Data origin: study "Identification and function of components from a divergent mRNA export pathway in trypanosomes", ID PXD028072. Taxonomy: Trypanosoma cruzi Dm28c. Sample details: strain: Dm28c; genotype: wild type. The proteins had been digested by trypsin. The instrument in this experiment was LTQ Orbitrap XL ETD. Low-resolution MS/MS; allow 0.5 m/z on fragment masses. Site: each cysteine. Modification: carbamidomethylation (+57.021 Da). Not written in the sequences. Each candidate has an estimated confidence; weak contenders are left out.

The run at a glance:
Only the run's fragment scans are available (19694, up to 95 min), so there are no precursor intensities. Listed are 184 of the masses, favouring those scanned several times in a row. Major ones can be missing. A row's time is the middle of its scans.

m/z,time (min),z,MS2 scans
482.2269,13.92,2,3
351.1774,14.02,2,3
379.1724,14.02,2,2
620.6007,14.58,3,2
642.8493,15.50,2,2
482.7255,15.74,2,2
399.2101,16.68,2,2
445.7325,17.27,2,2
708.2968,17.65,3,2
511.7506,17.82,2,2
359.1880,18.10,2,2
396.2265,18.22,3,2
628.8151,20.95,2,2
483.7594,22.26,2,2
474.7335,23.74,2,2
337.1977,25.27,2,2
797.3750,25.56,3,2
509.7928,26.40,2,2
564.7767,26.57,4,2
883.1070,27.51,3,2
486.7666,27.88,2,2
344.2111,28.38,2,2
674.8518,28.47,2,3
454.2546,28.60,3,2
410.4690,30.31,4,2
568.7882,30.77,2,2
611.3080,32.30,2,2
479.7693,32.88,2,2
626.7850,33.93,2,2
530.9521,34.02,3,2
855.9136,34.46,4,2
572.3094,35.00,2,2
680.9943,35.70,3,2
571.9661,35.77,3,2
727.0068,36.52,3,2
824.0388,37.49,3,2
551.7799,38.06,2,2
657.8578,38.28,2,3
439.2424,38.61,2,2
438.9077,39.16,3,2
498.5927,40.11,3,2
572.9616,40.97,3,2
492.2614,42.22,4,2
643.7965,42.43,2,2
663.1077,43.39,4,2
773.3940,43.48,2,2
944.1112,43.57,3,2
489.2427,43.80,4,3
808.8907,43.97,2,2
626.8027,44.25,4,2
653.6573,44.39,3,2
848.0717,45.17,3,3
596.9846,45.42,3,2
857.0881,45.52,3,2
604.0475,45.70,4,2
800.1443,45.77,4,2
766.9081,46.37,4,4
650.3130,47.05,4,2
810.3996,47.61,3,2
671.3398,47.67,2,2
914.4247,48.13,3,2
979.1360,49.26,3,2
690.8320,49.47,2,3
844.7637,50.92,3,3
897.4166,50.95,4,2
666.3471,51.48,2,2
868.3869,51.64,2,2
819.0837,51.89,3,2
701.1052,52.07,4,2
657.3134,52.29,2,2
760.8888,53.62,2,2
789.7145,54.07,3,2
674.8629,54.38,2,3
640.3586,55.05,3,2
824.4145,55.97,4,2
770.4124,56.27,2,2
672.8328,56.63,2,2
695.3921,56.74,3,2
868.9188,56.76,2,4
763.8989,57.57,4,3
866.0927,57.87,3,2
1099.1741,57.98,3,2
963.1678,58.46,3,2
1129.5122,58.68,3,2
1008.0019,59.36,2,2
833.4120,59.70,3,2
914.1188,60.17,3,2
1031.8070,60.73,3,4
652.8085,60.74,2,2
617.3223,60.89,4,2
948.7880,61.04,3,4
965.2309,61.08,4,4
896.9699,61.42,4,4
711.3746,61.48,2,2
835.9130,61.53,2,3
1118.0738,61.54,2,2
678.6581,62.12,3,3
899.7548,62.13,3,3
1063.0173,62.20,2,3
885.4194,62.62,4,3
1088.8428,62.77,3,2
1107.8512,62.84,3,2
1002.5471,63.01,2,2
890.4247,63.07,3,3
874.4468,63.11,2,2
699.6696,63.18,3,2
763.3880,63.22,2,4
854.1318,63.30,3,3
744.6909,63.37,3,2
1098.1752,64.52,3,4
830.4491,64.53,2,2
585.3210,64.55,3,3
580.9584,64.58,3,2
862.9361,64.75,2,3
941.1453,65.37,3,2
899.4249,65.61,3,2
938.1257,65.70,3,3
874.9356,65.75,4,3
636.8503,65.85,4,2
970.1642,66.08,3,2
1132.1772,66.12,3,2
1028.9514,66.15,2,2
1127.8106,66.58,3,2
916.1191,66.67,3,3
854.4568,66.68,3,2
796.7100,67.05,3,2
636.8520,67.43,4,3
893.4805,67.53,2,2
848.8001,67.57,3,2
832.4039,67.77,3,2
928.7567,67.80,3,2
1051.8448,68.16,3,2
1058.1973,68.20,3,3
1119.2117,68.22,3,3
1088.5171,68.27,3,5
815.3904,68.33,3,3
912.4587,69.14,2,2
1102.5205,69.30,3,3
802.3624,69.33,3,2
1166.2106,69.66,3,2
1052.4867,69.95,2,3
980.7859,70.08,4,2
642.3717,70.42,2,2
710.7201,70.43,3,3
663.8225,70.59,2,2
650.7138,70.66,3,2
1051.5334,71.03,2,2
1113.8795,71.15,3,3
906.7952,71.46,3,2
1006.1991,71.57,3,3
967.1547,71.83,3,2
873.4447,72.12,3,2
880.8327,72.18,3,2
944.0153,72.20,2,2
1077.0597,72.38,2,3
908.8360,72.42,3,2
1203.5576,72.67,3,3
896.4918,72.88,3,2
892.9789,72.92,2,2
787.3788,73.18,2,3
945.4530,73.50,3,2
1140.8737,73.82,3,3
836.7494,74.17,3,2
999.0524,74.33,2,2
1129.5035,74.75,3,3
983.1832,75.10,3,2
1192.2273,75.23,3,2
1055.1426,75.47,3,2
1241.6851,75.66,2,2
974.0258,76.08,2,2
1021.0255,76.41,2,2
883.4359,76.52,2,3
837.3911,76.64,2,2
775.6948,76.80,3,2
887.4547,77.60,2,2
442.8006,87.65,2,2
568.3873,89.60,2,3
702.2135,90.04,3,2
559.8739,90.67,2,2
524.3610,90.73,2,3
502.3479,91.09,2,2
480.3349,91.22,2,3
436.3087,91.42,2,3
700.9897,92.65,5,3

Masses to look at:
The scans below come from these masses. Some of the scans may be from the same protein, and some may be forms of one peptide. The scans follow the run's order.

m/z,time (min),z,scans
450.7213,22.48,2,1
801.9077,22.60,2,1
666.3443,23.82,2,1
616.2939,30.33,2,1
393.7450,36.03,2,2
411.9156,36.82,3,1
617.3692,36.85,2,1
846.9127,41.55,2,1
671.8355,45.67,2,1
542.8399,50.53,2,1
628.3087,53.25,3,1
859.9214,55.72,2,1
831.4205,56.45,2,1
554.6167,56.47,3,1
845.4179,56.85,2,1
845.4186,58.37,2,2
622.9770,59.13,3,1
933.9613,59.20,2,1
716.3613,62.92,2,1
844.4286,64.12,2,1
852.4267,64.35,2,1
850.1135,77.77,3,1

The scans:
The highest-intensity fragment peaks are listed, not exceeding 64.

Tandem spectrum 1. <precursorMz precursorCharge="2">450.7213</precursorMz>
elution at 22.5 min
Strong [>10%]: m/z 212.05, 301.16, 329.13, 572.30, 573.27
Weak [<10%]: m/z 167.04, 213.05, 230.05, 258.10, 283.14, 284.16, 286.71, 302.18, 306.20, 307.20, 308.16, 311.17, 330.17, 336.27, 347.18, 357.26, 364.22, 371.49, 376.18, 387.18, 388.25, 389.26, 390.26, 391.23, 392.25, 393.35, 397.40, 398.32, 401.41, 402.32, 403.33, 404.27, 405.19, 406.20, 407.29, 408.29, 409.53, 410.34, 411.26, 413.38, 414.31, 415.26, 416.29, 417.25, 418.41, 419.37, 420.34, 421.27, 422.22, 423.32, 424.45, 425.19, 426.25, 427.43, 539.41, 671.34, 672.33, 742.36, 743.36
Top hit: none found

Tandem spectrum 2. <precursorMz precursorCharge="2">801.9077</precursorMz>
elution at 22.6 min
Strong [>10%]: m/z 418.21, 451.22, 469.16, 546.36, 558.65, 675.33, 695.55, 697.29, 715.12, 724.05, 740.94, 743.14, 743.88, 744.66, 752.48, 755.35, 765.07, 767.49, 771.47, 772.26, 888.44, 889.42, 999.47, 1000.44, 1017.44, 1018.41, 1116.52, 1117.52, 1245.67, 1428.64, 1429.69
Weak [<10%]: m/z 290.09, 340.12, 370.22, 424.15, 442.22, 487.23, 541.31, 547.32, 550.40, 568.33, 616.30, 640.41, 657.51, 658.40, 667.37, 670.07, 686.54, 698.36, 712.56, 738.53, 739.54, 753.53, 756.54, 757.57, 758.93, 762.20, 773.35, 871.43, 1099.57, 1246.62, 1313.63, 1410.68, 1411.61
Top hit: VGGGSEVEVNEKKDR
Probability: 99%
Source protein: Chaperonin HSP60, mitochondrial (HSP60, Q95046)
Annotated peaks: 290.09 = y2+ | 340.12 = b5-H2O+ | 418.21 = y3+ | 469.16 = b6-H2O+ | 487.23 = b6+ | 546.36 = y4+ | 547.32 = y4+ M+1 | 568.33 = b7-H2O+ | 675.33 = y5+ | 686.54 = y12-H2O++ | 695.55 = y12++ | 697.29 = b8-H2O+ | 698.36 = b8-H2O+ M+1 | 724.05 = y13++ | 752.48 = y14++ | 871.43 = y7-NH3+ | 888.44 = y7+ | 889.42 = y7+ M+1 | 999.47 = y8-H2O+ | 1000.44 = y8-NH3+ | 1017.44 = y8+ | 1018.41 = y8+ M+1 | 1099.57 = y9-NH3+ | 1116.52 = y9+ | 1117.52 = y9+ M+1 | 1245.67 = y10+ | 1246.62 = y10+ M+1 | 1313.63 = b13+ | 1410.68 = b14-H2O+ | 1428.64 = b14+

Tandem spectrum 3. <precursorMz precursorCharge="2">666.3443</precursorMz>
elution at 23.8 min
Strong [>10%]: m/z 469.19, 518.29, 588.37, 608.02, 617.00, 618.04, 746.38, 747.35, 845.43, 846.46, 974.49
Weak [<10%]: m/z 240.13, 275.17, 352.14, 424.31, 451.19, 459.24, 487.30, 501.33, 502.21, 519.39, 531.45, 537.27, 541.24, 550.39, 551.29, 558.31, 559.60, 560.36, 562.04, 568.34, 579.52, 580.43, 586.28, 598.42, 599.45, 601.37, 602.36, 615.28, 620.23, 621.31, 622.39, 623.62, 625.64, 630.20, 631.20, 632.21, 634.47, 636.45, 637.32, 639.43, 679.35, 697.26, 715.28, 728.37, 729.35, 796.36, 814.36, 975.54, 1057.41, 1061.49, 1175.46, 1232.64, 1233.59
Relative to scan 2, this peptide measures about 271.13 Da lighter. Recurring here: that scan's b6+. Moved by the same mass, divided by the ion's charge: scan 2's y4+ to 275.17 (y2+ here), y8+ to 746.38 (y6+ here), y9+ to 845.43 (y7+ here), y10+ to 974.49 (y8+ here), y12++ to 559.60 (y10++ here).
Top hit: VGGGSEVEVNEKK
Probability: 99%
Source protein: Chaperonin HSP60, mitochondrial (HSP60, Q95046)
Annotated peaks: 275.17 = y2+ | 469.19 = b6-H2O+ | 487.30 = b6+ | 501.33 = y4-NH3+ | 518.29 = y4+ | 519.39 = y4+ M+1 | 559.60 = y10++ | 568.34 = b7-H2O+ | 586.28 = b7+ | 588.37 = y11++ | 608.02 = y12-H2O++ | 617.00 = y12++ | 697.26 = b8-H2O+ | 715.28 = b8+ | 728.37 = y6-H2O+ | 746.38 = y6+ | 747.35 = y6+ M+1 | 796.36 = b9-H2O+ | 814.36 = b9+ | 845.43 = y7+ | 846.46 = y7+ M+1 | 974.49 = y8+ | 975.54 = y8+ M+1 | 1057.41 = b11+ | 1061.49 = y9+ | 1175.46 = y11+ | 1232.64 = y12+

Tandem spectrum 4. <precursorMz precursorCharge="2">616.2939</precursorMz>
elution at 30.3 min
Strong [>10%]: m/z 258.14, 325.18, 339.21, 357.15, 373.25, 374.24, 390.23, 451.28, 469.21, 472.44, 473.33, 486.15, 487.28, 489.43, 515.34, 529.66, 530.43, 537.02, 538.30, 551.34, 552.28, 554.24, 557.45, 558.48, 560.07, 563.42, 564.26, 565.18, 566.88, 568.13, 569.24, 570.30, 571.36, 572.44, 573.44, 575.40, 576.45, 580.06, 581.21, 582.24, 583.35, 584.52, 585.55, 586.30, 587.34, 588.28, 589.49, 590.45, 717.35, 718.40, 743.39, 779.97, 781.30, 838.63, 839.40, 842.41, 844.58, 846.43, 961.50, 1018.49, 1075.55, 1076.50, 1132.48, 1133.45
Compared with scan 3, this peptide measures about 100.10 Da lighter. Moved by the same mass, divided by the ion's charge: that scan's y9+ to 961.50 (y8+ here), y11+ to 1075.55 (y10+ here), y11++ to 538.30 (y10++ here), y12+ to 1132.48 (y11+ here), y12++ to 566.88 (y11++ here).
Top hit: VGGGS(+27.99)EVEVNEK
Probability: 80%
Source protein: Chaperonin HSP60, mitochondrial (HSP60, Q95046), if the peptide is right
Annotated peaks: 258.14 = y2-H2O+ | 373.25 = y3-NH3+ | 390.23 = y3+ | 489.43 = y4+ | 515.34 = b6+ | 538.30 = y10++ | 566.88 = y11++ | 717.35 = y6+ | 718.40 = y6+ M+1 | 743.39 = b8+ | 842.41 = b9+ | 846.43 = y7+ | 961.50 = y8+ | 1018.49 = y9+ | 1075.55 = y10+ | 1076.50 = y10+ M+1 | 1132.48 = y11+ | 1133.45 = y11+ M+1

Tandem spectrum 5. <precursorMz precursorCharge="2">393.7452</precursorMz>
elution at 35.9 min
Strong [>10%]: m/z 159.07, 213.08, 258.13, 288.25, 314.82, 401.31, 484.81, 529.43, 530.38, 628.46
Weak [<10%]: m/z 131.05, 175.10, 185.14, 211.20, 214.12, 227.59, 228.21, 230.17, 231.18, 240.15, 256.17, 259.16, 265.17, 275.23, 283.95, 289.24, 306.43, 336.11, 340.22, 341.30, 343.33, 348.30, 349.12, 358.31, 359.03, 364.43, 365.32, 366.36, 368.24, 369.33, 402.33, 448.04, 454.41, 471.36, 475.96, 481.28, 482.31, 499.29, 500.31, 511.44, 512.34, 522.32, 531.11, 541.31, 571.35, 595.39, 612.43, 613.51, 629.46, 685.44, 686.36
Top hit: TGVQIIR
Probability: 99%
Source protein: Chaperonin HSP60, mitochondrial (HSP60, Q95046)
Annotated peaks: 131.05 = a2+ | 159.07 = b2+ | 175.10 = y1+ | 230.17 = a3+ | 240.15 = b3-H2O+ | 258.13 = b3+ | 265.17 = y4++ | 288.25 = y2+ | 314.82 = y5++ | 401.31 = y3+ | 402.33 = y3+ M+1 | 471.36 = a5+ | 482.31 = b5-NH3+ | 499.29 = b5+ | 500.31 = b5+ M+1 | 512.34 = y4-NH3+ | 529.43 = y4+ | 530.38 = y4+ M+1 | 612.43 = b6+ | 613.51 = b6+ M+1 | 628.46 = y5+ | 629.46 = y5+ M+1 | 685.44 = y6+ | 686.36 = y6+ M+1

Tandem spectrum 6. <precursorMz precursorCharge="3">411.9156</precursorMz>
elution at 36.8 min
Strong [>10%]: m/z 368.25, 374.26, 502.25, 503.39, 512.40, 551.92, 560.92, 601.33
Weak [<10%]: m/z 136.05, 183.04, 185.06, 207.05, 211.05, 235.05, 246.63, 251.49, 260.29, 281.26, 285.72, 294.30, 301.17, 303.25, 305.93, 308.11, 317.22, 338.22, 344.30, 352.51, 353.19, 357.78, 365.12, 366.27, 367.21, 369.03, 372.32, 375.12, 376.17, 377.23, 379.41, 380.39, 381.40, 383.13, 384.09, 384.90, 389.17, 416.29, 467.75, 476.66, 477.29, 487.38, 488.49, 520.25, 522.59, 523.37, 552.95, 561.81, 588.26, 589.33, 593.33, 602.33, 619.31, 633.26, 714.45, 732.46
Top hit: LPAHTIVLNAGK
Probability: 99%
Source protein: Chaperonin HSP60, mitochondrial (HSP60, Q95046)
Annotated peaks: 211.05 = b2+ | 368.25 = y11-H2O+++ | 374.26 = y11+++ | 389.17 = y4+ | 502.25 = y5+ | 512.40 = y10++ | 520.25 = b5+ | 551.92 = y11-H2O++ | 560.92 = y11++ | 601.33 = y6+ | 602.33 = y6+ M+1 | 633.26 = b6+ | 732.46 = b7+

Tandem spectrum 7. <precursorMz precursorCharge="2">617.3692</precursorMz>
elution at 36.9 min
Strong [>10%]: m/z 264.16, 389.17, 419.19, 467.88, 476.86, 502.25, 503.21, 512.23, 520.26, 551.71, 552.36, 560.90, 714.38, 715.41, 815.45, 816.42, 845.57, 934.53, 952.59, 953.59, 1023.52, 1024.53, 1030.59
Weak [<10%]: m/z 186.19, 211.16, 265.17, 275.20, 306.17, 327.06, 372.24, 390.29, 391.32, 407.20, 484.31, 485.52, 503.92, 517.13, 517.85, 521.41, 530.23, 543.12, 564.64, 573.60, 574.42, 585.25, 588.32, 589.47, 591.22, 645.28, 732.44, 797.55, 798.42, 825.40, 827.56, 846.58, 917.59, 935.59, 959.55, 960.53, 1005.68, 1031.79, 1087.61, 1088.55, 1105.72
The same neutral mass as scan 6, at another charge and at about the same time. Shared peaks include scan 6's b2+, b5+, b7+, y4+, y5+, y10++ and y11++.
Top hit: LPAHTIVLNAGK
Probability: 99%
Source protein: Chaperonin HSP60, mitochondrial (HSP60, Q95046)
Annotated peaks: 211.16 = b2+ | 264.16 = b3-H2O+ | 275.20 = y3+ | 372.24 = y4-NH3+ | 389.17 = y4+ | 390.29 = y4+ M+1 | 391.32 = a4+ | 419.19 = b4+ | 467.88 = y9-H2O++ | 476.86 = y9++ | 484.31 = y5-H2O+ | 502.25 = y5+ | 503.21 = y10-H2O++ or b5-NH3+ | 512.23 = y10++ | 520.26 = b5+ | 521.41 = b5+ M+1 | 560.90 = y11++ | 714.38 = y7+ | 715.41 = y7+ M+1 | 732.44 = b7+ | 797.55 = y8-H2O+ | 815.45 = y8+ | 816.42 = y8+ M+1 | 827.56 = b8-H2O+ | 845.57 = b8+ | 846.58 = b8+ M+1 | 934.53 = y9-H2O+ | 935.59 = y9-H2O+ M+1 | 952.59 = y9+ | 953.59 = y9+ M+1 | 959.55 = b9+ | 960.53 = b9+ M+1 | 1005.68 = y10-H2O+ | 1023.52 = y10+ | 1024.53 = y10+ M+1 | 1030.59 = b10+ | 1031.79 = b10+ M+1 | 1087.61 = b11+ | 1088.55 = b11+ M+1

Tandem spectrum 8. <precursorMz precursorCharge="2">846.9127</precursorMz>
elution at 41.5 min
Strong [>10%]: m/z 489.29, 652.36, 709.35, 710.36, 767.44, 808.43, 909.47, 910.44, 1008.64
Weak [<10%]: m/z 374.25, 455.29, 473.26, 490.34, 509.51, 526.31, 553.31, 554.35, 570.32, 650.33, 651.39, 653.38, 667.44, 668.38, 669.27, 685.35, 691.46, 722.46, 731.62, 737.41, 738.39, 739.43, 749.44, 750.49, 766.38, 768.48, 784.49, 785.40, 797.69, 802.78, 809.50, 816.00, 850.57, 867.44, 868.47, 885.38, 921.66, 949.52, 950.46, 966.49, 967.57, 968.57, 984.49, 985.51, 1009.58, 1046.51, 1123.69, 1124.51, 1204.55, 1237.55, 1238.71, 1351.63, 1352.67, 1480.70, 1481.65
Top hit: VLENNDVTVGYDAQR
Probability: 99%
Source protein: Chaperonin HSP60, mitochondrial (HSP60, Q95046)
Annotated peaks: 374.25 = y3+ | 455.29 = y8++ | 489.29 = y4+ | 490.34 = y4+ M+1 | 553.31 = b5-NH3+ | 570.32 = b5+ | 652.36 = y5+ | 653.38 = y5+ M+1 | 668.38 = b6-NH3+ | 669.27 = b6-NH3+ M+1 | 685.35 = b6+ | 709.35 = y6+ | 710.36 = y6+ M+1 | 766.38 = b7-H2O+ | 767.44 = b7-NH3+ | 768.48 = b7-NH3+ M+1 | 784.49 = b7+ | 785.40 = b7+ M+1 | 808.43 = y7+ | 809.50 = y7+ M+1 | 867.44 = b8-H2O+ | 868.47 = b8-NH3+ | 885.38 = b8+ | 909.47 = y8+ | 910.44 = y8+ M+1 | 966.49 = b9-H2O+ | 984.49 = b9+ | 985.51 = b9+ M+1 | 1008.64 = y9+ | 1009.58 = y9+ M+1 | 1123.69 = y10+ | 1124.51 = y10+ M+1 | 1204.55 = b11+ | 1237.55 = y11+ | 1238.71 = y11+ M+1 | 1351.63 = y12+ | 1352.67 = y12+ M+1 | 1480.70 = y13+ | 1481.65 = y13+ M+1

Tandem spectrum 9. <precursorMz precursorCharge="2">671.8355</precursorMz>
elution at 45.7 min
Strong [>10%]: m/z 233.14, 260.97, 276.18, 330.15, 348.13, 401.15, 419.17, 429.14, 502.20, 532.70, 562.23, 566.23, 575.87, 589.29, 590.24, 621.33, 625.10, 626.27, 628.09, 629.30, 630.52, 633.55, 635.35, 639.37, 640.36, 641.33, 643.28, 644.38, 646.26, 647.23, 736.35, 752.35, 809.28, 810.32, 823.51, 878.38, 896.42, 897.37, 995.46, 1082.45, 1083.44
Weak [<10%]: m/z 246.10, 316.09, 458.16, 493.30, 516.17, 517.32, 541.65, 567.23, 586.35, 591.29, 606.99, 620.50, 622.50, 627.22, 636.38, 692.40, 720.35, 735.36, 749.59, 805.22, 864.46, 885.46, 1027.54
Top hit: FLSVSYGSPETR
Probability: 99%
Source protein: Methyltransferase domain-containing protein (C4B63_29g6, A0A2V2VBQ7)
Annotated peaks: 233.14 = a2+ | 260.97 = b2+ | 276.18 = y2+ | 330.15 = b3-H2O+ | 348.13 = b3+ | 419.17 = a4+ | 429.14 = b4-H2O+ | 502.20 = y4+ | 516.17 = b5-H2O+ | 541.65 = y10++ | 589.29 = y5+ | 646.26 = y6+ | 647.23 = y6+ M+1 | 736.35 = b7-H2O+ | 809.28 = y7+ | 810.32 = y7+ M+1 | 878.38 = y8-H2O+ | 896.42 = y8+ | 897.37 = y8+ M+1 | 995.46 = y9+ | 1082.45 = y10+ | 1083.44 = y10+ M+1

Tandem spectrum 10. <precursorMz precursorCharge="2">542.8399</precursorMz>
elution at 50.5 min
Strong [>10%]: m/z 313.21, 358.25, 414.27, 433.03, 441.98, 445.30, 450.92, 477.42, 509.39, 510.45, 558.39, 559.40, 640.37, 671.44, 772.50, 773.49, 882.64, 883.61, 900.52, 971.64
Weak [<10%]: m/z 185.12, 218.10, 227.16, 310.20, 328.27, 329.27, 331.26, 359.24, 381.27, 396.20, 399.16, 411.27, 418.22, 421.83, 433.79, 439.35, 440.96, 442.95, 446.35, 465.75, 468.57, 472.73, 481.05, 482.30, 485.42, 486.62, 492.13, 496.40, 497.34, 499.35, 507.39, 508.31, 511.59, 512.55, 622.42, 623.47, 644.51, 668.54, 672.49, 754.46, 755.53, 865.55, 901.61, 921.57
Top hit: LAKELQALAK
Probability: 20%
Close rivals: LKAELQALAK, 15%; IAKEVLGINK, 15%; LLREIEIAK, 5%
Annotated peaks (best match): 185.12 = b2+ | 218.10 = y2+ | 313.21 = b3+ | 331.26 = y3+ | 414.27 = a4+ | 441.98 = y8-H2O++ | 450.92 = y8++ | 477.42 = y9-H2O++ | 772.50 = y7+ | 773.49 = y7+ M+1 | 900.52 = y8+ | 901.61 = y8+ M+1 | 921.57 = b9-NH3+ | 971.64 = y9+

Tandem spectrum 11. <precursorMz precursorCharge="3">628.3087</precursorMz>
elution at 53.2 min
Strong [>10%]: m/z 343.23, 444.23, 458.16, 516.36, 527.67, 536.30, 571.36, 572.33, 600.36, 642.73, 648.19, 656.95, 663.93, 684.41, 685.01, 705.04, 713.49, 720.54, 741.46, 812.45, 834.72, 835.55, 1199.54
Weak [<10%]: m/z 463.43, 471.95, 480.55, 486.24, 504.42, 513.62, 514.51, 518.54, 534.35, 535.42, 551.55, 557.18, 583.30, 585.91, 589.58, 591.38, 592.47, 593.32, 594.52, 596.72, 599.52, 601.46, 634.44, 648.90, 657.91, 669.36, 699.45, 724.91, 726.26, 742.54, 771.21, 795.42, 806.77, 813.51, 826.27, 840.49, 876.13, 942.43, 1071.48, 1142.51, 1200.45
Top hit: DRYVNM(+15.99)FEAGIIDPAR
Probability: 99%
Source protein: Chaperonin HSP60, mitochondrial (HSP60, Q95046)
Annotated peaks: 343.23 = y3+ | 458.16 = y4+ | 516.36 = b4-H2O+ | 534.35 = b4+ | 571.36 = y5+ | 572.33 = y5+ M+1 | 600.36 = b10++ | 656.95 = b11++ | 684.41 = y6+ | 713.49 = b12++ | 724.91 = y13++ | 741.46 = y7+ | 742.54 = y7+ M+1 | 771.21 = b13++ | 812.45 = y8+ | 813.51 = y8+ M+1 | 942.43 = b7+ | 1071.48 = b8+ | 1142.51 = b9+ | 1199.54 = b10+ | 1200.45 = b10+ M+1

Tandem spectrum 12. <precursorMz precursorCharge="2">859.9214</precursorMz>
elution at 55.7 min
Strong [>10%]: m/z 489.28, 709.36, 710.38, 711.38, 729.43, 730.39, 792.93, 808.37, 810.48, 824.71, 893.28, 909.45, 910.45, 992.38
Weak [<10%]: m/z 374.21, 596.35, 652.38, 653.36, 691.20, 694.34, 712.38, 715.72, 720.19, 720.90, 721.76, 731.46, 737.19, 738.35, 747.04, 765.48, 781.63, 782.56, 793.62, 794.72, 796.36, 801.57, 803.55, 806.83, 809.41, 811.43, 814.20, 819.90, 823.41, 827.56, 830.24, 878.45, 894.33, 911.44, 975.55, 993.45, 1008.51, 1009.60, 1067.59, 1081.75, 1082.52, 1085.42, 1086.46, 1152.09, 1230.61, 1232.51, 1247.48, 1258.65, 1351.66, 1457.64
Compared with scan 8, this peptide measures about 26.02 Da heavier. The peaks in common include scan 8's y3+, y4+, y5+, y6+, y7+, y8+, y9+ and y12+. Moved by the same mass: scan 8's b5+ to 596.35, b6+ to 711.38, b7+ to 810.48, b8+ to 911.44, b11+ to 1230.61.
Top hit: (+26.02)-VLENNDVTVGYDAQR
Probability: 85%
Source protein: Chaperonin HSP60, mitochondrial (HSP60, Q95046)
Annotated peaks: 374.21 = y3+ | 489.28 = y4+ | 596.35 = b5+ | 652.38 = y5+ | 694.34 = b6-NH3+ | 709.36 = y6+ | 710.38 = y6+ M+1 | 711.38 = b6+ | 712.38 = b6+ M+1 | 808.37 = y7+ | 809.41 = y7+ M+1 | 810.48 = b7+ | 811.43 = b7+ M+1 | 909.45 = y8+ | 910.45 = y8+ M+1 | 911.44 = b8+ | 1008.51 = y9+ | 1009.60 = y9+ M+1 | 1067.59 = b10+ | 1230.61 = b11+ | 1351.66 = y12+

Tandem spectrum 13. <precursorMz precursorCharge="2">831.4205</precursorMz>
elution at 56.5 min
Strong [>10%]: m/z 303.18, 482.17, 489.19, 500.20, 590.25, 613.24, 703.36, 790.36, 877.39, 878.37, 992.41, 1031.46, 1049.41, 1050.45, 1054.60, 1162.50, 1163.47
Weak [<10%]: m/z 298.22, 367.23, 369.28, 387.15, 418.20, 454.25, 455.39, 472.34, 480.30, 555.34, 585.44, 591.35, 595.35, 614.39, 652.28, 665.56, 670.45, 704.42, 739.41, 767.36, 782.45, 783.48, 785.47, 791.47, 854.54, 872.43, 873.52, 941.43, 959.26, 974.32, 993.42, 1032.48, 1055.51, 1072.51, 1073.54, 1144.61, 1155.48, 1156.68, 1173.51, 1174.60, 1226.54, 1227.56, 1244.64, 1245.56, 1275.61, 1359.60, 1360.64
Top hit: ALDSLLGDSSLTADQR
Probability: 99%
Source protein: Chaperonin HSP60, mitochondrial (HSP60, Q95046)
Annotated peaks: 303.18 = y2+ | 369.28 = b4-H2O+ | 387.15 = b4+ | 418.20 = y3+ | 482.17 = b5-H2O+ | 489.19 = y4+ | 500.20 = b5+ | 585.44 = a6+ | 590.25 = y5+ | 591.35 = y5+ M+1 | 595.35 = b6-H2O+ | 613.24 = b6+ | 614.39 = b6+ M+1 | 652.28 = b7-H2O+ | 670.45 = b7+ | 703.36 = y6+ | 704.42 = y6+ M+1 | 739.41 = y14++ | 767.36 = b8-H2O+ | 785.47 = b8+ | 790.36 = y7+ | 791.47 = y7+ M+1 | 872.43 = b9+ | 873.52 = b9+ M+1 | 877.39 = y8+ | 878.37 = y8+ M+1 | 941.43 = b10-H2O+ | 974.32 = y9-H2O+ | 992.41 = y9+ | 993.42 = y9+ M+1 | 1031.46 = y10-H2O+ | 1049.41 = y10+ | 1050.45 = y10+ M+1 | 1054.60 = b11-H2O+ | 1055.51 = b11-H2O+ M+1 | 1072.51 = b11+ | 1073.54 = b11+ M+1 | 1144.61 = y11-H2O+ | 1155.48 = b12-H2O+ | 1156.68 = b12-H2O+ M+1 | 1162.50 = y11+ | 1163.47 = y11+ M+1 | 1173.51 = b12+ | 1174.60 = b12+ M+1 | 1226.54 = b13-H2O+ | 1227.56 = b13-H2O+ M+1 | 1244.64 = b13+ | 1275.61 = y12+ | 1359.60 = b14+ | 1360.64 = b14+ M+1

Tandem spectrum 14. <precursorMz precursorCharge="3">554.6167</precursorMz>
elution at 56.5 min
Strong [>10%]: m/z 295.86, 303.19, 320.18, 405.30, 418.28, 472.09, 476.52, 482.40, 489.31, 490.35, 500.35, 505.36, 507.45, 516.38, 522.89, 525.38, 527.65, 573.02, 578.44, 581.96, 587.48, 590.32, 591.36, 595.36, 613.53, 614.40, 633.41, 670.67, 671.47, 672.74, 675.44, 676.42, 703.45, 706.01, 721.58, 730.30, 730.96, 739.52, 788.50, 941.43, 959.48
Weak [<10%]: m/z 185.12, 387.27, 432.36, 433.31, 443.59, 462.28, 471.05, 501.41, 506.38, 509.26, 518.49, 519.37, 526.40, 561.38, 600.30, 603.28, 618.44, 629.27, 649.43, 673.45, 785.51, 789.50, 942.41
The same neutral mass as scan 13, in a different charge state and at about the same time. Recurring here: that scan's b6+, b8+, y2+, y3+, y4+, y5+, y6+ and y14++.
Top hit: ALDSLLGDSSLTADQR
Probability: 99%
Source protein: Chaperonin HSP60, mitochondrial (HSP60, Q95046)
Annotated peaks: 185.12 = b2+ | 295.86 = y5++ | 303.19 = y2+ | 387.27 = b4+ | 418.28 = y3+ | 482.40 = b5-H2O+ | 489.31 = y4+ | 490.35 = y4+ M+1 | 500.35 = b5+ | 501.41 = b5+ M+1 | 525.38 = y10++ | 578.44 = b12-H2O++ | 581.96 = y11++ | 587.48 = b12++ | 590.32 = y5+ | 591.36 = y5+ M+1 | 613.53 = b6+ | 614.40 = b6+ M+1 | 703.45 = y6+ | 739.52 = y14++ | 785.51 = b8+ | 959.48 = b10+

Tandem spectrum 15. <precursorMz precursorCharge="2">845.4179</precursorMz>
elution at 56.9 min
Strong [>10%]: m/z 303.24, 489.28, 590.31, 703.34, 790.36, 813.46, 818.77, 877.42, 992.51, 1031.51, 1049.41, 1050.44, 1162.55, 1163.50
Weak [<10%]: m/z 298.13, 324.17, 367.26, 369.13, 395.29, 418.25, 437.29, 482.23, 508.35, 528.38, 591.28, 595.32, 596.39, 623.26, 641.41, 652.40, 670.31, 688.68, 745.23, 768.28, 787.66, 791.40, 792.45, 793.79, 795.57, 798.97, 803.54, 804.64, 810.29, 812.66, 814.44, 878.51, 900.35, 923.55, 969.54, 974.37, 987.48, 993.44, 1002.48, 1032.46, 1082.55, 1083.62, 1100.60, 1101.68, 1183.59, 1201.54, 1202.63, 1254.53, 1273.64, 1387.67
Compared with scan 14, this peptide measures about 27.99 Da heavier. Recurring here: scan 14's y2+, y3+, y4+, y5+ and y6+. Shifted by that mass: scan 14's b5+ to 528.38, b6+ to 641.41, b8+ to 813.46, b10+ to 987.48.
Top hit: ALDS(+27.99)LLGDSSLTADQR
Probability: 60%
Close rivals: (+27.99)-ALDSLLGDSSLTADQR, 15%
Localization is not certain.
Source protein: Chaperonin HSP60, mitochondrial (HSP60, Q95046), if the peptide is right
Annotated peaks (best match): 303.24 = y2+ | 418.25 = y3+ | 489.28 = y4+ | 528.38 = b5+ | 590.31 = y5+ | 591.28 = y5+ M+1 | 641.41 = b6+ | 670.31 = a7+ | 703.34 = y6+ | 790.36 = y7+ | 791.40 = y7+ M+1 | 813.46 = b8+ | 814.44 = b8+ M+1 | 877.42 = y8+ | 878.51 = y8+ M+1 | 900.35 = b9+ | 969.54 = b10-H2O+ | 987.48 = b10+ | 992.51 = y9+ | 993.44 = y9+ M+1 | 1031.51 = y10-H2O+ | 1049.41 = y10+ | 1050.44 = y10+ M+1 | 1082.55 = b11-H2O+ | 1083.62 = b11-H2O+ M+1 | 1100.60 = b11+ | 1101.68 = b11+ M+1 | 1162.55 = y11+ | 1163.50 = y11+ M+1 | 1183.59 = b12-H2O+ | 1201.54 = b12+ | 1202.63 = b12+ M+1 | 1387.67 = b14+

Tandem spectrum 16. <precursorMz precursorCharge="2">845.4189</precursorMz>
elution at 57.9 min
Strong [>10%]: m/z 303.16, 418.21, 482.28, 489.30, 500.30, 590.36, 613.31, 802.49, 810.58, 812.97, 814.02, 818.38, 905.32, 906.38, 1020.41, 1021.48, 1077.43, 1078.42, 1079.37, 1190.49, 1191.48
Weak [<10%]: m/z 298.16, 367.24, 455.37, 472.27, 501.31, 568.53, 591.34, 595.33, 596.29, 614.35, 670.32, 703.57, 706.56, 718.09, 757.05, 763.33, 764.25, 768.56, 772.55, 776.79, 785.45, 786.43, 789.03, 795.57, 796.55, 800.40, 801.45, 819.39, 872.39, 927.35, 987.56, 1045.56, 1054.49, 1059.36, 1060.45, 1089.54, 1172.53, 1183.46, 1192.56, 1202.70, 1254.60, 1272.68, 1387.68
Relative to scan 14, this peptide measures about 27.99 Da heavier. Recurring here: that scan's b5+, b6+, b8+, y2+, y3+, y4+ and y5+. Shifted by that mass: that scan's b10+ to 987.56.
Top hit: ALDSLLGDSS(+27.99)LTADQR
Probability: 90%
Source protein: Chaperonin HSP60, mitochondrial (HSP60, Q95046)
Annotated peaks: 303.16 = y2+ | 418.21 = y3+ | 482.28 = b5-H2O+ | 489.30 = y4+ | 500.30 = b5+ | 501.31 = b5+ M+1 | 590.36 = y5+ | 591.34 = y5+ M+1 | 595.33 = b6-H2O+ | 613.31 = b6+ | 614.35 = b6+ M+1 | 670.32 = b7+ | 785.45 = b8+ | 786.43 = b8+ M+1 | 800.40 = y7-H2O+ | 818.38 = y7+ | 819.39 = y7+ M+1 | 872.39 = b9+ | 905.32 = y8+ | 906.38 = y8+ M+1 | 987.56 = b10+ | 1020.41 = y9+ | 1021.48 = y9+ M+1 | 1059.36 = y10-H2O+ | 1077.43 = y10+ | 1078.42 = y10+ M+1 | 1172.53 = y11-H2O+ | 1190.49 = y11+ | 1191.48 = y11+ M+1 | 1254.60 = b13-H2O+ | 1272.68 = b13+ | 1387.68 = b14+

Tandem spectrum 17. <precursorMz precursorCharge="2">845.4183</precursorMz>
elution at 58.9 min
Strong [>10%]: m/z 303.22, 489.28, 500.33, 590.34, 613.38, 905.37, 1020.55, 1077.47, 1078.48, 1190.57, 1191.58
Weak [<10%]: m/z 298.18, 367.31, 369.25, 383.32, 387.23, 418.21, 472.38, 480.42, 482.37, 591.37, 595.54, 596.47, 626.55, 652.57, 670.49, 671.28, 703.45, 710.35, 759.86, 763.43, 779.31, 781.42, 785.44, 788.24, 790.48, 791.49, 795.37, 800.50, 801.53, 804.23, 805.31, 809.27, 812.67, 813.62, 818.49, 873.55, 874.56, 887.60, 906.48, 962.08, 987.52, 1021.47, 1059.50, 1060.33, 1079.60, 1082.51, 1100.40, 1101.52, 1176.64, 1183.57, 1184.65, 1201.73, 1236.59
The same precursor as scan 16. The peaks in common include that scan's y3+, y4+, y5+, y7+, y8+, y9+, y10+ and y11+.
Top hit: ALDSLLGDSS(+27.99)LTADQR
Probability: 55%
Close rivals: ALDSLLGDS(+27.99)SLTADQR, 35%
Localization is not certain.
Source protein: Chaperonin HSP60, mitochondrial (HSP60, Q95046)
Annotated peaks (best match): 303.22 = y2+ | 369.25 = b4-H2O+ | 387.23 = b4+ | 418.21 = y3+ | 482.37 = b5-H2O+ | 489.28 = y4+ | 500.33 = b5+ | 590.34 = y5+ | 591.37 = y5+ M+1 | 613.38 = b6+ | 670.49 = b7+ | 703.45 = y6+ | 785.44 = b8+ | 800.50 = y7-H2O+ | 818.49 = y7+ | 905.37 = y8+ | 906.48 = y8+ M+1 | 987.52 = b10+ | 1020.55 = y9+ | 1021.47 = y9+ M+1 | 1059.50 = y10-H2O+ | 1060.33 = y10-H2O+ M+1 | 1077.47 = y10+ | 1078.48 = y10+ M+1 | 1082.51 = b11-H2O+ | 1183.57 = b12-H2O+ | 1190.57 = y11+ | 1191.58 = y11+ M+1 | 1201.73 = b12+

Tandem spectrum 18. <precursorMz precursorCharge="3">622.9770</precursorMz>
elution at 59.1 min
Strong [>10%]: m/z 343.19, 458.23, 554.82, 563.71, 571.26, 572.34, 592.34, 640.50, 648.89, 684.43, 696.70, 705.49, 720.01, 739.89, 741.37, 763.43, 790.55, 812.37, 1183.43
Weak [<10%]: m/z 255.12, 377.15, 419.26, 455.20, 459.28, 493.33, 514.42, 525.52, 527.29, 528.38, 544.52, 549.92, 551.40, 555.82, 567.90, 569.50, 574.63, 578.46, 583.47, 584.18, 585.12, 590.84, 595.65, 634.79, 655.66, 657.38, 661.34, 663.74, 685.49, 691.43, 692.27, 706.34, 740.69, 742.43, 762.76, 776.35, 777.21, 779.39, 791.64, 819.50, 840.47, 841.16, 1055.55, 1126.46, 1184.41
Against scan 11, the neutral mass is about 16.00 Da lighter. Recurring here: scan 11's y3+, y4+, y5+, y6+, y7+ and y8+. Shifted by that mass, divided by the ion's charge: that scan's b8+ to 1055.55, b9+ to 1126.46, b10+ to 1183.43, b10++ to 592.34, b11++ to 648.89.
Top hit: DRYVNMFEAGIIDPAR
Probability: 90%
Source protein: Chaperonin HSP60, mitochondrial (HSP60, Q95046)
Annotated peaks: 255.12 = b2-NH3+ | 343.19 = y3+ | 458.23 = y4+ | 459.28 = y4+ M+1 | 528.38 = b8++ | 554.82 = b9-H2O++ | 563.71 = b9++ | 571.26 = y5+ | 572.34 = y5+ M+1 | 592.34 = b10++ | 648.89 = b11++ | 684.43 = y6+ | 685.49 = y6+ M+1 | 696.70 = b12-H2O++ or b12-NH3++ | 705.49 = b12++ | 741.37 = y7+ | 742.43 = y7+ M+1 | 762.76 = b13++ | 779.39 = b6+ | 812.37 = y8+ | 1055.55 = b8+ | 1126.46 = b9+ | 1183.43 = b10+ | 1184.41 = b10+ M+1

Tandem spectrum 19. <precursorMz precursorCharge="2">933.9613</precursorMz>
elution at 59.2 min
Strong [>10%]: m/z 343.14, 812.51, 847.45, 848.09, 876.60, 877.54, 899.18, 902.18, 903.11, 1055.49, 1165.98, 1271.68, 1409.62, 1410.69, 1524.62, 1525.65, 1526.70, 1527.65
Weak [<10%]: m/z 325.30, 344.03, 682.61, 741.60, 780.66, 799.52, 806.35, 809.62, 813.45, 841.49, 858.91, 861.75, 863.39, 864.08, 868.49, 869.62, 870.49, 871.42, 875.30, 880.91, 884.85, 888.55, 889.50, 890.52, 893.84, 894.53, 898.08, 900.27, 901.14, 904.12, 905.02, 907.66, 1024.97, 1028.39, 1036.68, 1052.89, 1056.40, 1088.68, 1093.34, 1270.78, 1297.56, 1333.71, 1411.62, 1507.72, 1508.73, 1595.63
The same neutral mass as scan 18, in a different charge state and at about the same time. Shared peaks include that scan's b8+, y3+ and y8+.
Top hit: DRYVNMFEAGIIDPAR
Probability: 99%
Source protein: Chaperonin HSP60, mitochondrial (HSP60, Q95046)
Annotated peaks: 343.14 = y3+ | 812.51 = y8+ | 813.45 = y8+ M+1 | 876.60 = y15++ | 1055.49 = b8+ | 1056.40 = b8+ M+1 | 1333.71 = y12+ | 1409.62 = b12+ | 1410.69 = b12+ M+1 | 1507.72 = b13-NH3+ | 1508.73 = b13-NH3+ M+1 | 1524.62 = b13+ | 1525.65 = b13+ M+1

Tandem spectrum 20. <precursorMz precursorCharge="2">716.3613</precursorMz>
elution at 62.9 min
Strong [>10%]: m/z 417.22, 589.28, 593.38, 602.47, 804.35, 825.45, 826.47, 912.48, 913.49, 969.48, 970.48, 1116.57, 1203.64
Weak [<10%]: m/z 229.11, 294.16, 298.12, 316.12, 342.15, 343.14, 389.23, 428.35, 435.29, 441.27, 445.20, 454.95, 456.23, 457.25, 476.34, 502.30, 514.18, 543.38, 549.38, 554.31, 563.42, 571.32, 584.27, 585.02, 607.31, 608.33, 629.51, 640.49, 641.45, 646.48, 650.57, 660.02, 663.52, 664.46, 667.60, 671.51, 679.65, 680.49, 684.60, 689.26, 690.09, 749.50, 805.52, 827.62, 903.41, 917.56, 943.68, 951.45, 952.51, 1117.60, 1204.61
Top hit: IDSFGSPSSLFFK
Probability: 99%
Source protein: GOLD domain-containing protein (TCDM_13870, V5BTC3)
Annotated peaks: 229.11 = b2+ | 294.16 = y2+ | 298.12 = b3-H2O+ | 316.12 = b3+ | 435.29 = a4+ | 441.27 = y3+ | 445.20 = b4-H2O+ | 502.30 = b5-H2O+ | 554.31 = y4+ | 589.28 = b6-H2O+ | 593.38 = y11-H2O++ | 602.47 = y11++ | 607.31 = b6+ | 641.45 = y5+ | 825.45 = y7+ | 826.47 = y7+ M+1 | 912.48 = y8+ | 913.49 = y8+ M+1 | 951.45 = y9-H2O+ | 969.48 = y9+ | 970.48 = y9+ M+1 | 1116.57 = y10+ | 1117.60 = y10+ M+1 | 1203.64 = y11+ | 1204.61 = y11+ M+1

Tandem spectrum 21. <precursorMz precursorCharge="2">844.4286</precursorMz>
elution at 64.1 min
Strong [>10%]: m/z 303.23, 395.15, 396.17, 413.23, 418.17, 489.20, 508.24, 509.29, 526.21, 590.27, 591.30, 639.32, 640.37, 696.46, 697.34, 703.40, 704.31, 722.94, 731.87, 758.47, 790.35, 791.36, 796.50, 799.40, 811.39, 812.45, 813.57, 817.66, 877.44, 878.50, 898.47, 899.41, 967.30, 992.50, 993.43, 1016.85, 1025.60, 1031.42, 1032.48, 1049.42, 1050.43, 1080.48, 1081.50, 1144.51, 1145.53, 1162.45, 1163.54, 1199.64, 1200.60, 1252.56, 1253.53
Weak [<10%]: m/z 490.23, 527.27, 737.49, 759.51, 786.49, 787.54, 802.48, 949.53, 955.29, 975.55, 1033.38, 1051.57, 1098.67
Compared with scan 14, the neutral mass is about 26.01 Da heavier. The peaks in common include scan 14's y2+, y3+, y4+, y5+ and y6+. Shifted by that mass: scan 14's b4+ to 413.23, b5+ to 526.21, b6+ to 639.32, b8+ to 811.39.
Top hit: (+26.02)-ALDSLLGDSSLTADQR
Probability: 90%
Source protein: Chaperonin HSP60, mitochondrial (HSP60, Q95046)
Annotated peaks: 303.23 = y2+ | 395.15 = b4-H2O+ | 396.17 = b4-H2O+ M+1 | 413.23 = b4+ | 418.17 = y3+ | 489.20 = y4+ | 490.23 = y4+ M+1 | 508.24 = b5-H2O+ | 509.29 = b5-H2O+ M+1 | 526.21 = b5+ | 527.27 = b5+ M+1 | 590.27 = y5+ | 591.30 = y5+ M+1 | 639.32 = b6+ | 640.37 = b6+ M+1 | 696.46 = b7+ | 703.40 = y6+ | 704.31 = y6+ M+1 | 790.35 = y7+ | 811.39 = b8+ | 877.44 = y8+ | 878.50 = y8+ M+1 | 898.47 = b9+ | 992.50 = y9+ | 993.43 = y9+ M+1 | 1031.42 = y10-H2O+ | 1049.42 = y10+ | 1050.43 = y10+ M+1 | 1080.48 = b11-H2O+ | 1098.67 = b11+ | 1144.51 = y11-H2O+ | 1145.53 = y11-NH3+ | 1162.45 = y11+ | 1163.54 = y11+ M+1 | 1199.64 = b12+ | 1252.56 = b13-H2O+

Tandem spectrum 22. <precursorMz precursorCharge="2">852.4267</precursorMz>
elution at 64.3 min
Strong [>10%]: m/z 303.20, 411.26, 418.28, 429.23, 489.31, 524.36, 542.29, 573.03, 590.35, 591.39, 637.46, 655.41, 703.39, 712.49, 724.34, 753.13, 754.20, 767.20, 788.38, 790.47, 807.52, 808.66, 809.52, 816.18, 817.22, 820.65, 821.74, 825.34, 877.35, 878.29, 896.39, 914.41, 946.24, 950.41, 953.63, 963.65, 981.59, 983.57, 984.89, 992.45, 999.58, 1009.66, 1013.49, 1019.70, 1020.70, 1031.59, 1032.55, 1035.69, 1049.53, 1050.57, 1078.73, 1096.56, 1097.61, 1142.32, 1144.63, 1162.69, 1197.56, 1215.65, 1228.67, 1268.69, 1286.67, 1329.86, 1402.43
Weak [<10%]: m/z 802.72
Relative to scan 14, this peptide measures about 42.01 Da heavier. The peaks in common include that scan's y2+, y3+, y4+, y5+ and y6+. Moved by the same mass: that scan's b4+ to 429.23, b5+ to 542.29, b6+ to 655.41.
Top hit: (+42.01)-ALDSLLGDSSLTADQR
Probability: 75%
Source protein: Chaperonin HSP60, mitochondrial (HSP60, Q95046), if the peptide is right
Annotated peaks: 303.20 = y2+ | 411.26 = b4-H2O+ | 418.28 = y3+ | 429.23 = b4+ | 489.31 = y4+ | 524.36 = b5-H2O+ | 542.29 = b5+ | 590.35 = y5+ | 591.39 = y5+ M+1 | 637.46 = b6-H2O+ | 655.41 = b6+ | 703.39 = y6+ | 712.49 = b7+ | 790.47 = y7+ | 809.52 = b8-H2O+ | 877.35 = y8+ | 878.29 = y8+ M+1 | 896.39 = b9-H2O+ | 914.41 = b9+ | 983.57 = b10-H2O+ | 992.45 = y9+ | 1049.53 = y10+ | 1050.57 = y10+ M+1 | 1096.56 = b11-H2O+ | 1097.61 = b11-H2O+ M+1 | 1144.63 = y11-H2O+ | 1162.69 = y11+ | 1197.56 = b12-H2O+ | 1215.65 = b12+ | 1268.69 = b13-H2O+ | 1286.67 = b13+

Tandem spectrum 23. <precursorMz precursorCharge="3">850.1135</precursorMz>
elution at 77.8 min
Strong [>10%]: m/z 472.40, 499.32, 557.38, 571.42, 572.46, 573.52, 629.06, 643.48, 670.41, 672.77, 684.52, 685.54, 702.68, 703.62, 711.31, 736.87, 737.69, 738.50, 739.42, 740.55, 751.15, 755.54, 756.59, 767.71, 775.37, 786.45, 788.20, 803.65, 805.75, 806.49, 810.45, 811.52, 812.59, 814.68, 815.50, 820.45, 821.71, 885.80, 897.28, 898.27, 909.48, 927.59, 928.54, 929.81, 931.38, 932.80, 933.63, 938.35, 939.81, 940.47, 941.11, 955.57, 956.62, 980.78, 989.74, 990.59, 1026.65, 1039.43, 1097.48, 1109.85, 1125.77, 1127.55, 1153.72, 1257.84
Top hit: VAITDAVSVASLM(+15.99)M(+15.99)TAEAAIVDLPK
Probability: 90%
Source protein: Chaperonin HSP60, mitochondrial (HSP60, Q95046)
Annotated peaks: 472.40 = y4+ | 571.42 = y5+ or b6+ | 629.06 = b13-H2O++ or y12-H2O++ | 670.41 = b7+ | 684.52 = y6+ | 685.54 = y6+ M+1 | 711.31 = y13++ or b14++ | 738.50 = y7-NH3+ | 739.42 = b8-H2O+ | 740.55 = b8-H2O+ M+1 | 755.54 = y7+ | 756.59 = y7+ M+1 | 811.52 = y15++ | 927.59 = b10+ | 928.54 = b10+ M+1 | 940.47 = y18++ | 955.57 = y9+ | 956.62 = y9+ M+1 | 980.78 = b20-H2O++ or y19-H2O++ | 989.74 = y19++ or b20++ | 1026.65 = y10+ | 1039.43 = b21++ | 1127.55 = y11+ or b12+

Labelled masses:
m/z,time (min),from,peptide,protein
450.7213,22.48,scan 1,unknown,-
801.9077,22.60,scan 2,VGGGSEVEVNEKKDR,HSP60
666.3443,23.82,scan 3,VGGGSEVEVNEKK,HSP60
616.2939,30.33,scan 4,VGGGS(+27.99)EVEVNEK (uncertain),"HSP60, if the peptide is right"
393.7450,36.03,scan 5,TGVQIIR,HSP60
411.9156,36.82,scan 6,LPAHTIVLNAGK,HSP60
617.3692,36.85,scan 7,LPAHTIVLNAGK,HSP60
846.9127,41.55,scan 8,VLENNDVTVGYDAQR,HSP60
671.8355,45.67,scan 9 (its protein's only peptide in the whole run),FLSVSYGSPETR,Methyltransferase domain-containing protein (A0A2V2VBQ7) (rests on one peptide)
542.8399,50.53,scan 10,LAKELQALAK (only a guess),-
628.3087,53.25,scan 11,DRYVNM(+15.99)FEAGIIDPAR,HSP60
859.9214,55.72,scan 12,(+26.02)-VLENNDVTVGYDAQR,HSP60
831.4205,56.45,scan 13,ALDSLLGDSSLTADQR,HSP60
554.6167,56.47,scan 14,ALDSLLGDSSLTADQR,HSP60
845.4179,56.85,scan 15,ALDS(+27.99)LLGDSSLTADQR (uncertain),"HSP60, if the peptide is right"
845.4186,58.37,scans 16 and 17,ALDSLLGDSS(+27.99)LTADQR,HSP60
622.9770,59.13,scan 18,DRYVNMFEAGIIDPAR,HSP60
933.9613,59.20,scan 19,DRYVNMFEAGIIDPAR,HSP60
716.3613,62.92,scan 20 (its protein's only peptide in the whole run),IDSFGSPSSLFFK,GOLD domain-containing protein (V5BTC3) (rests on one peptide)
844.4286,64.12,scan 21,(+26.02)-ALDSLLGDSSLTADQR,HSP60
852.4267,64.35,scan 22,(+42.01)-ALDSLLGDSSLTADQR (uncertain),"HSP60, if the peptide is right"
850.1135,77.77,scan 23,VAITDAVSVASLM(+15.99)M(+15.99)TAEAAIVDLPK,HSP60

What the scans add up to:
- Scans 2, 3, 5, 6, 7, 8, 11, 12, 13, 14, 16, 17, 18, 19, 21 and 23: 8 peptides of Chaperonin HSP60, mitochondrial (HSP60, Q95046). These scans cover residues 391-405, 435-457, 462-473, 482-512 and 516-540 of its 562 residues. Scans 4, 15 and 22 may belong here too.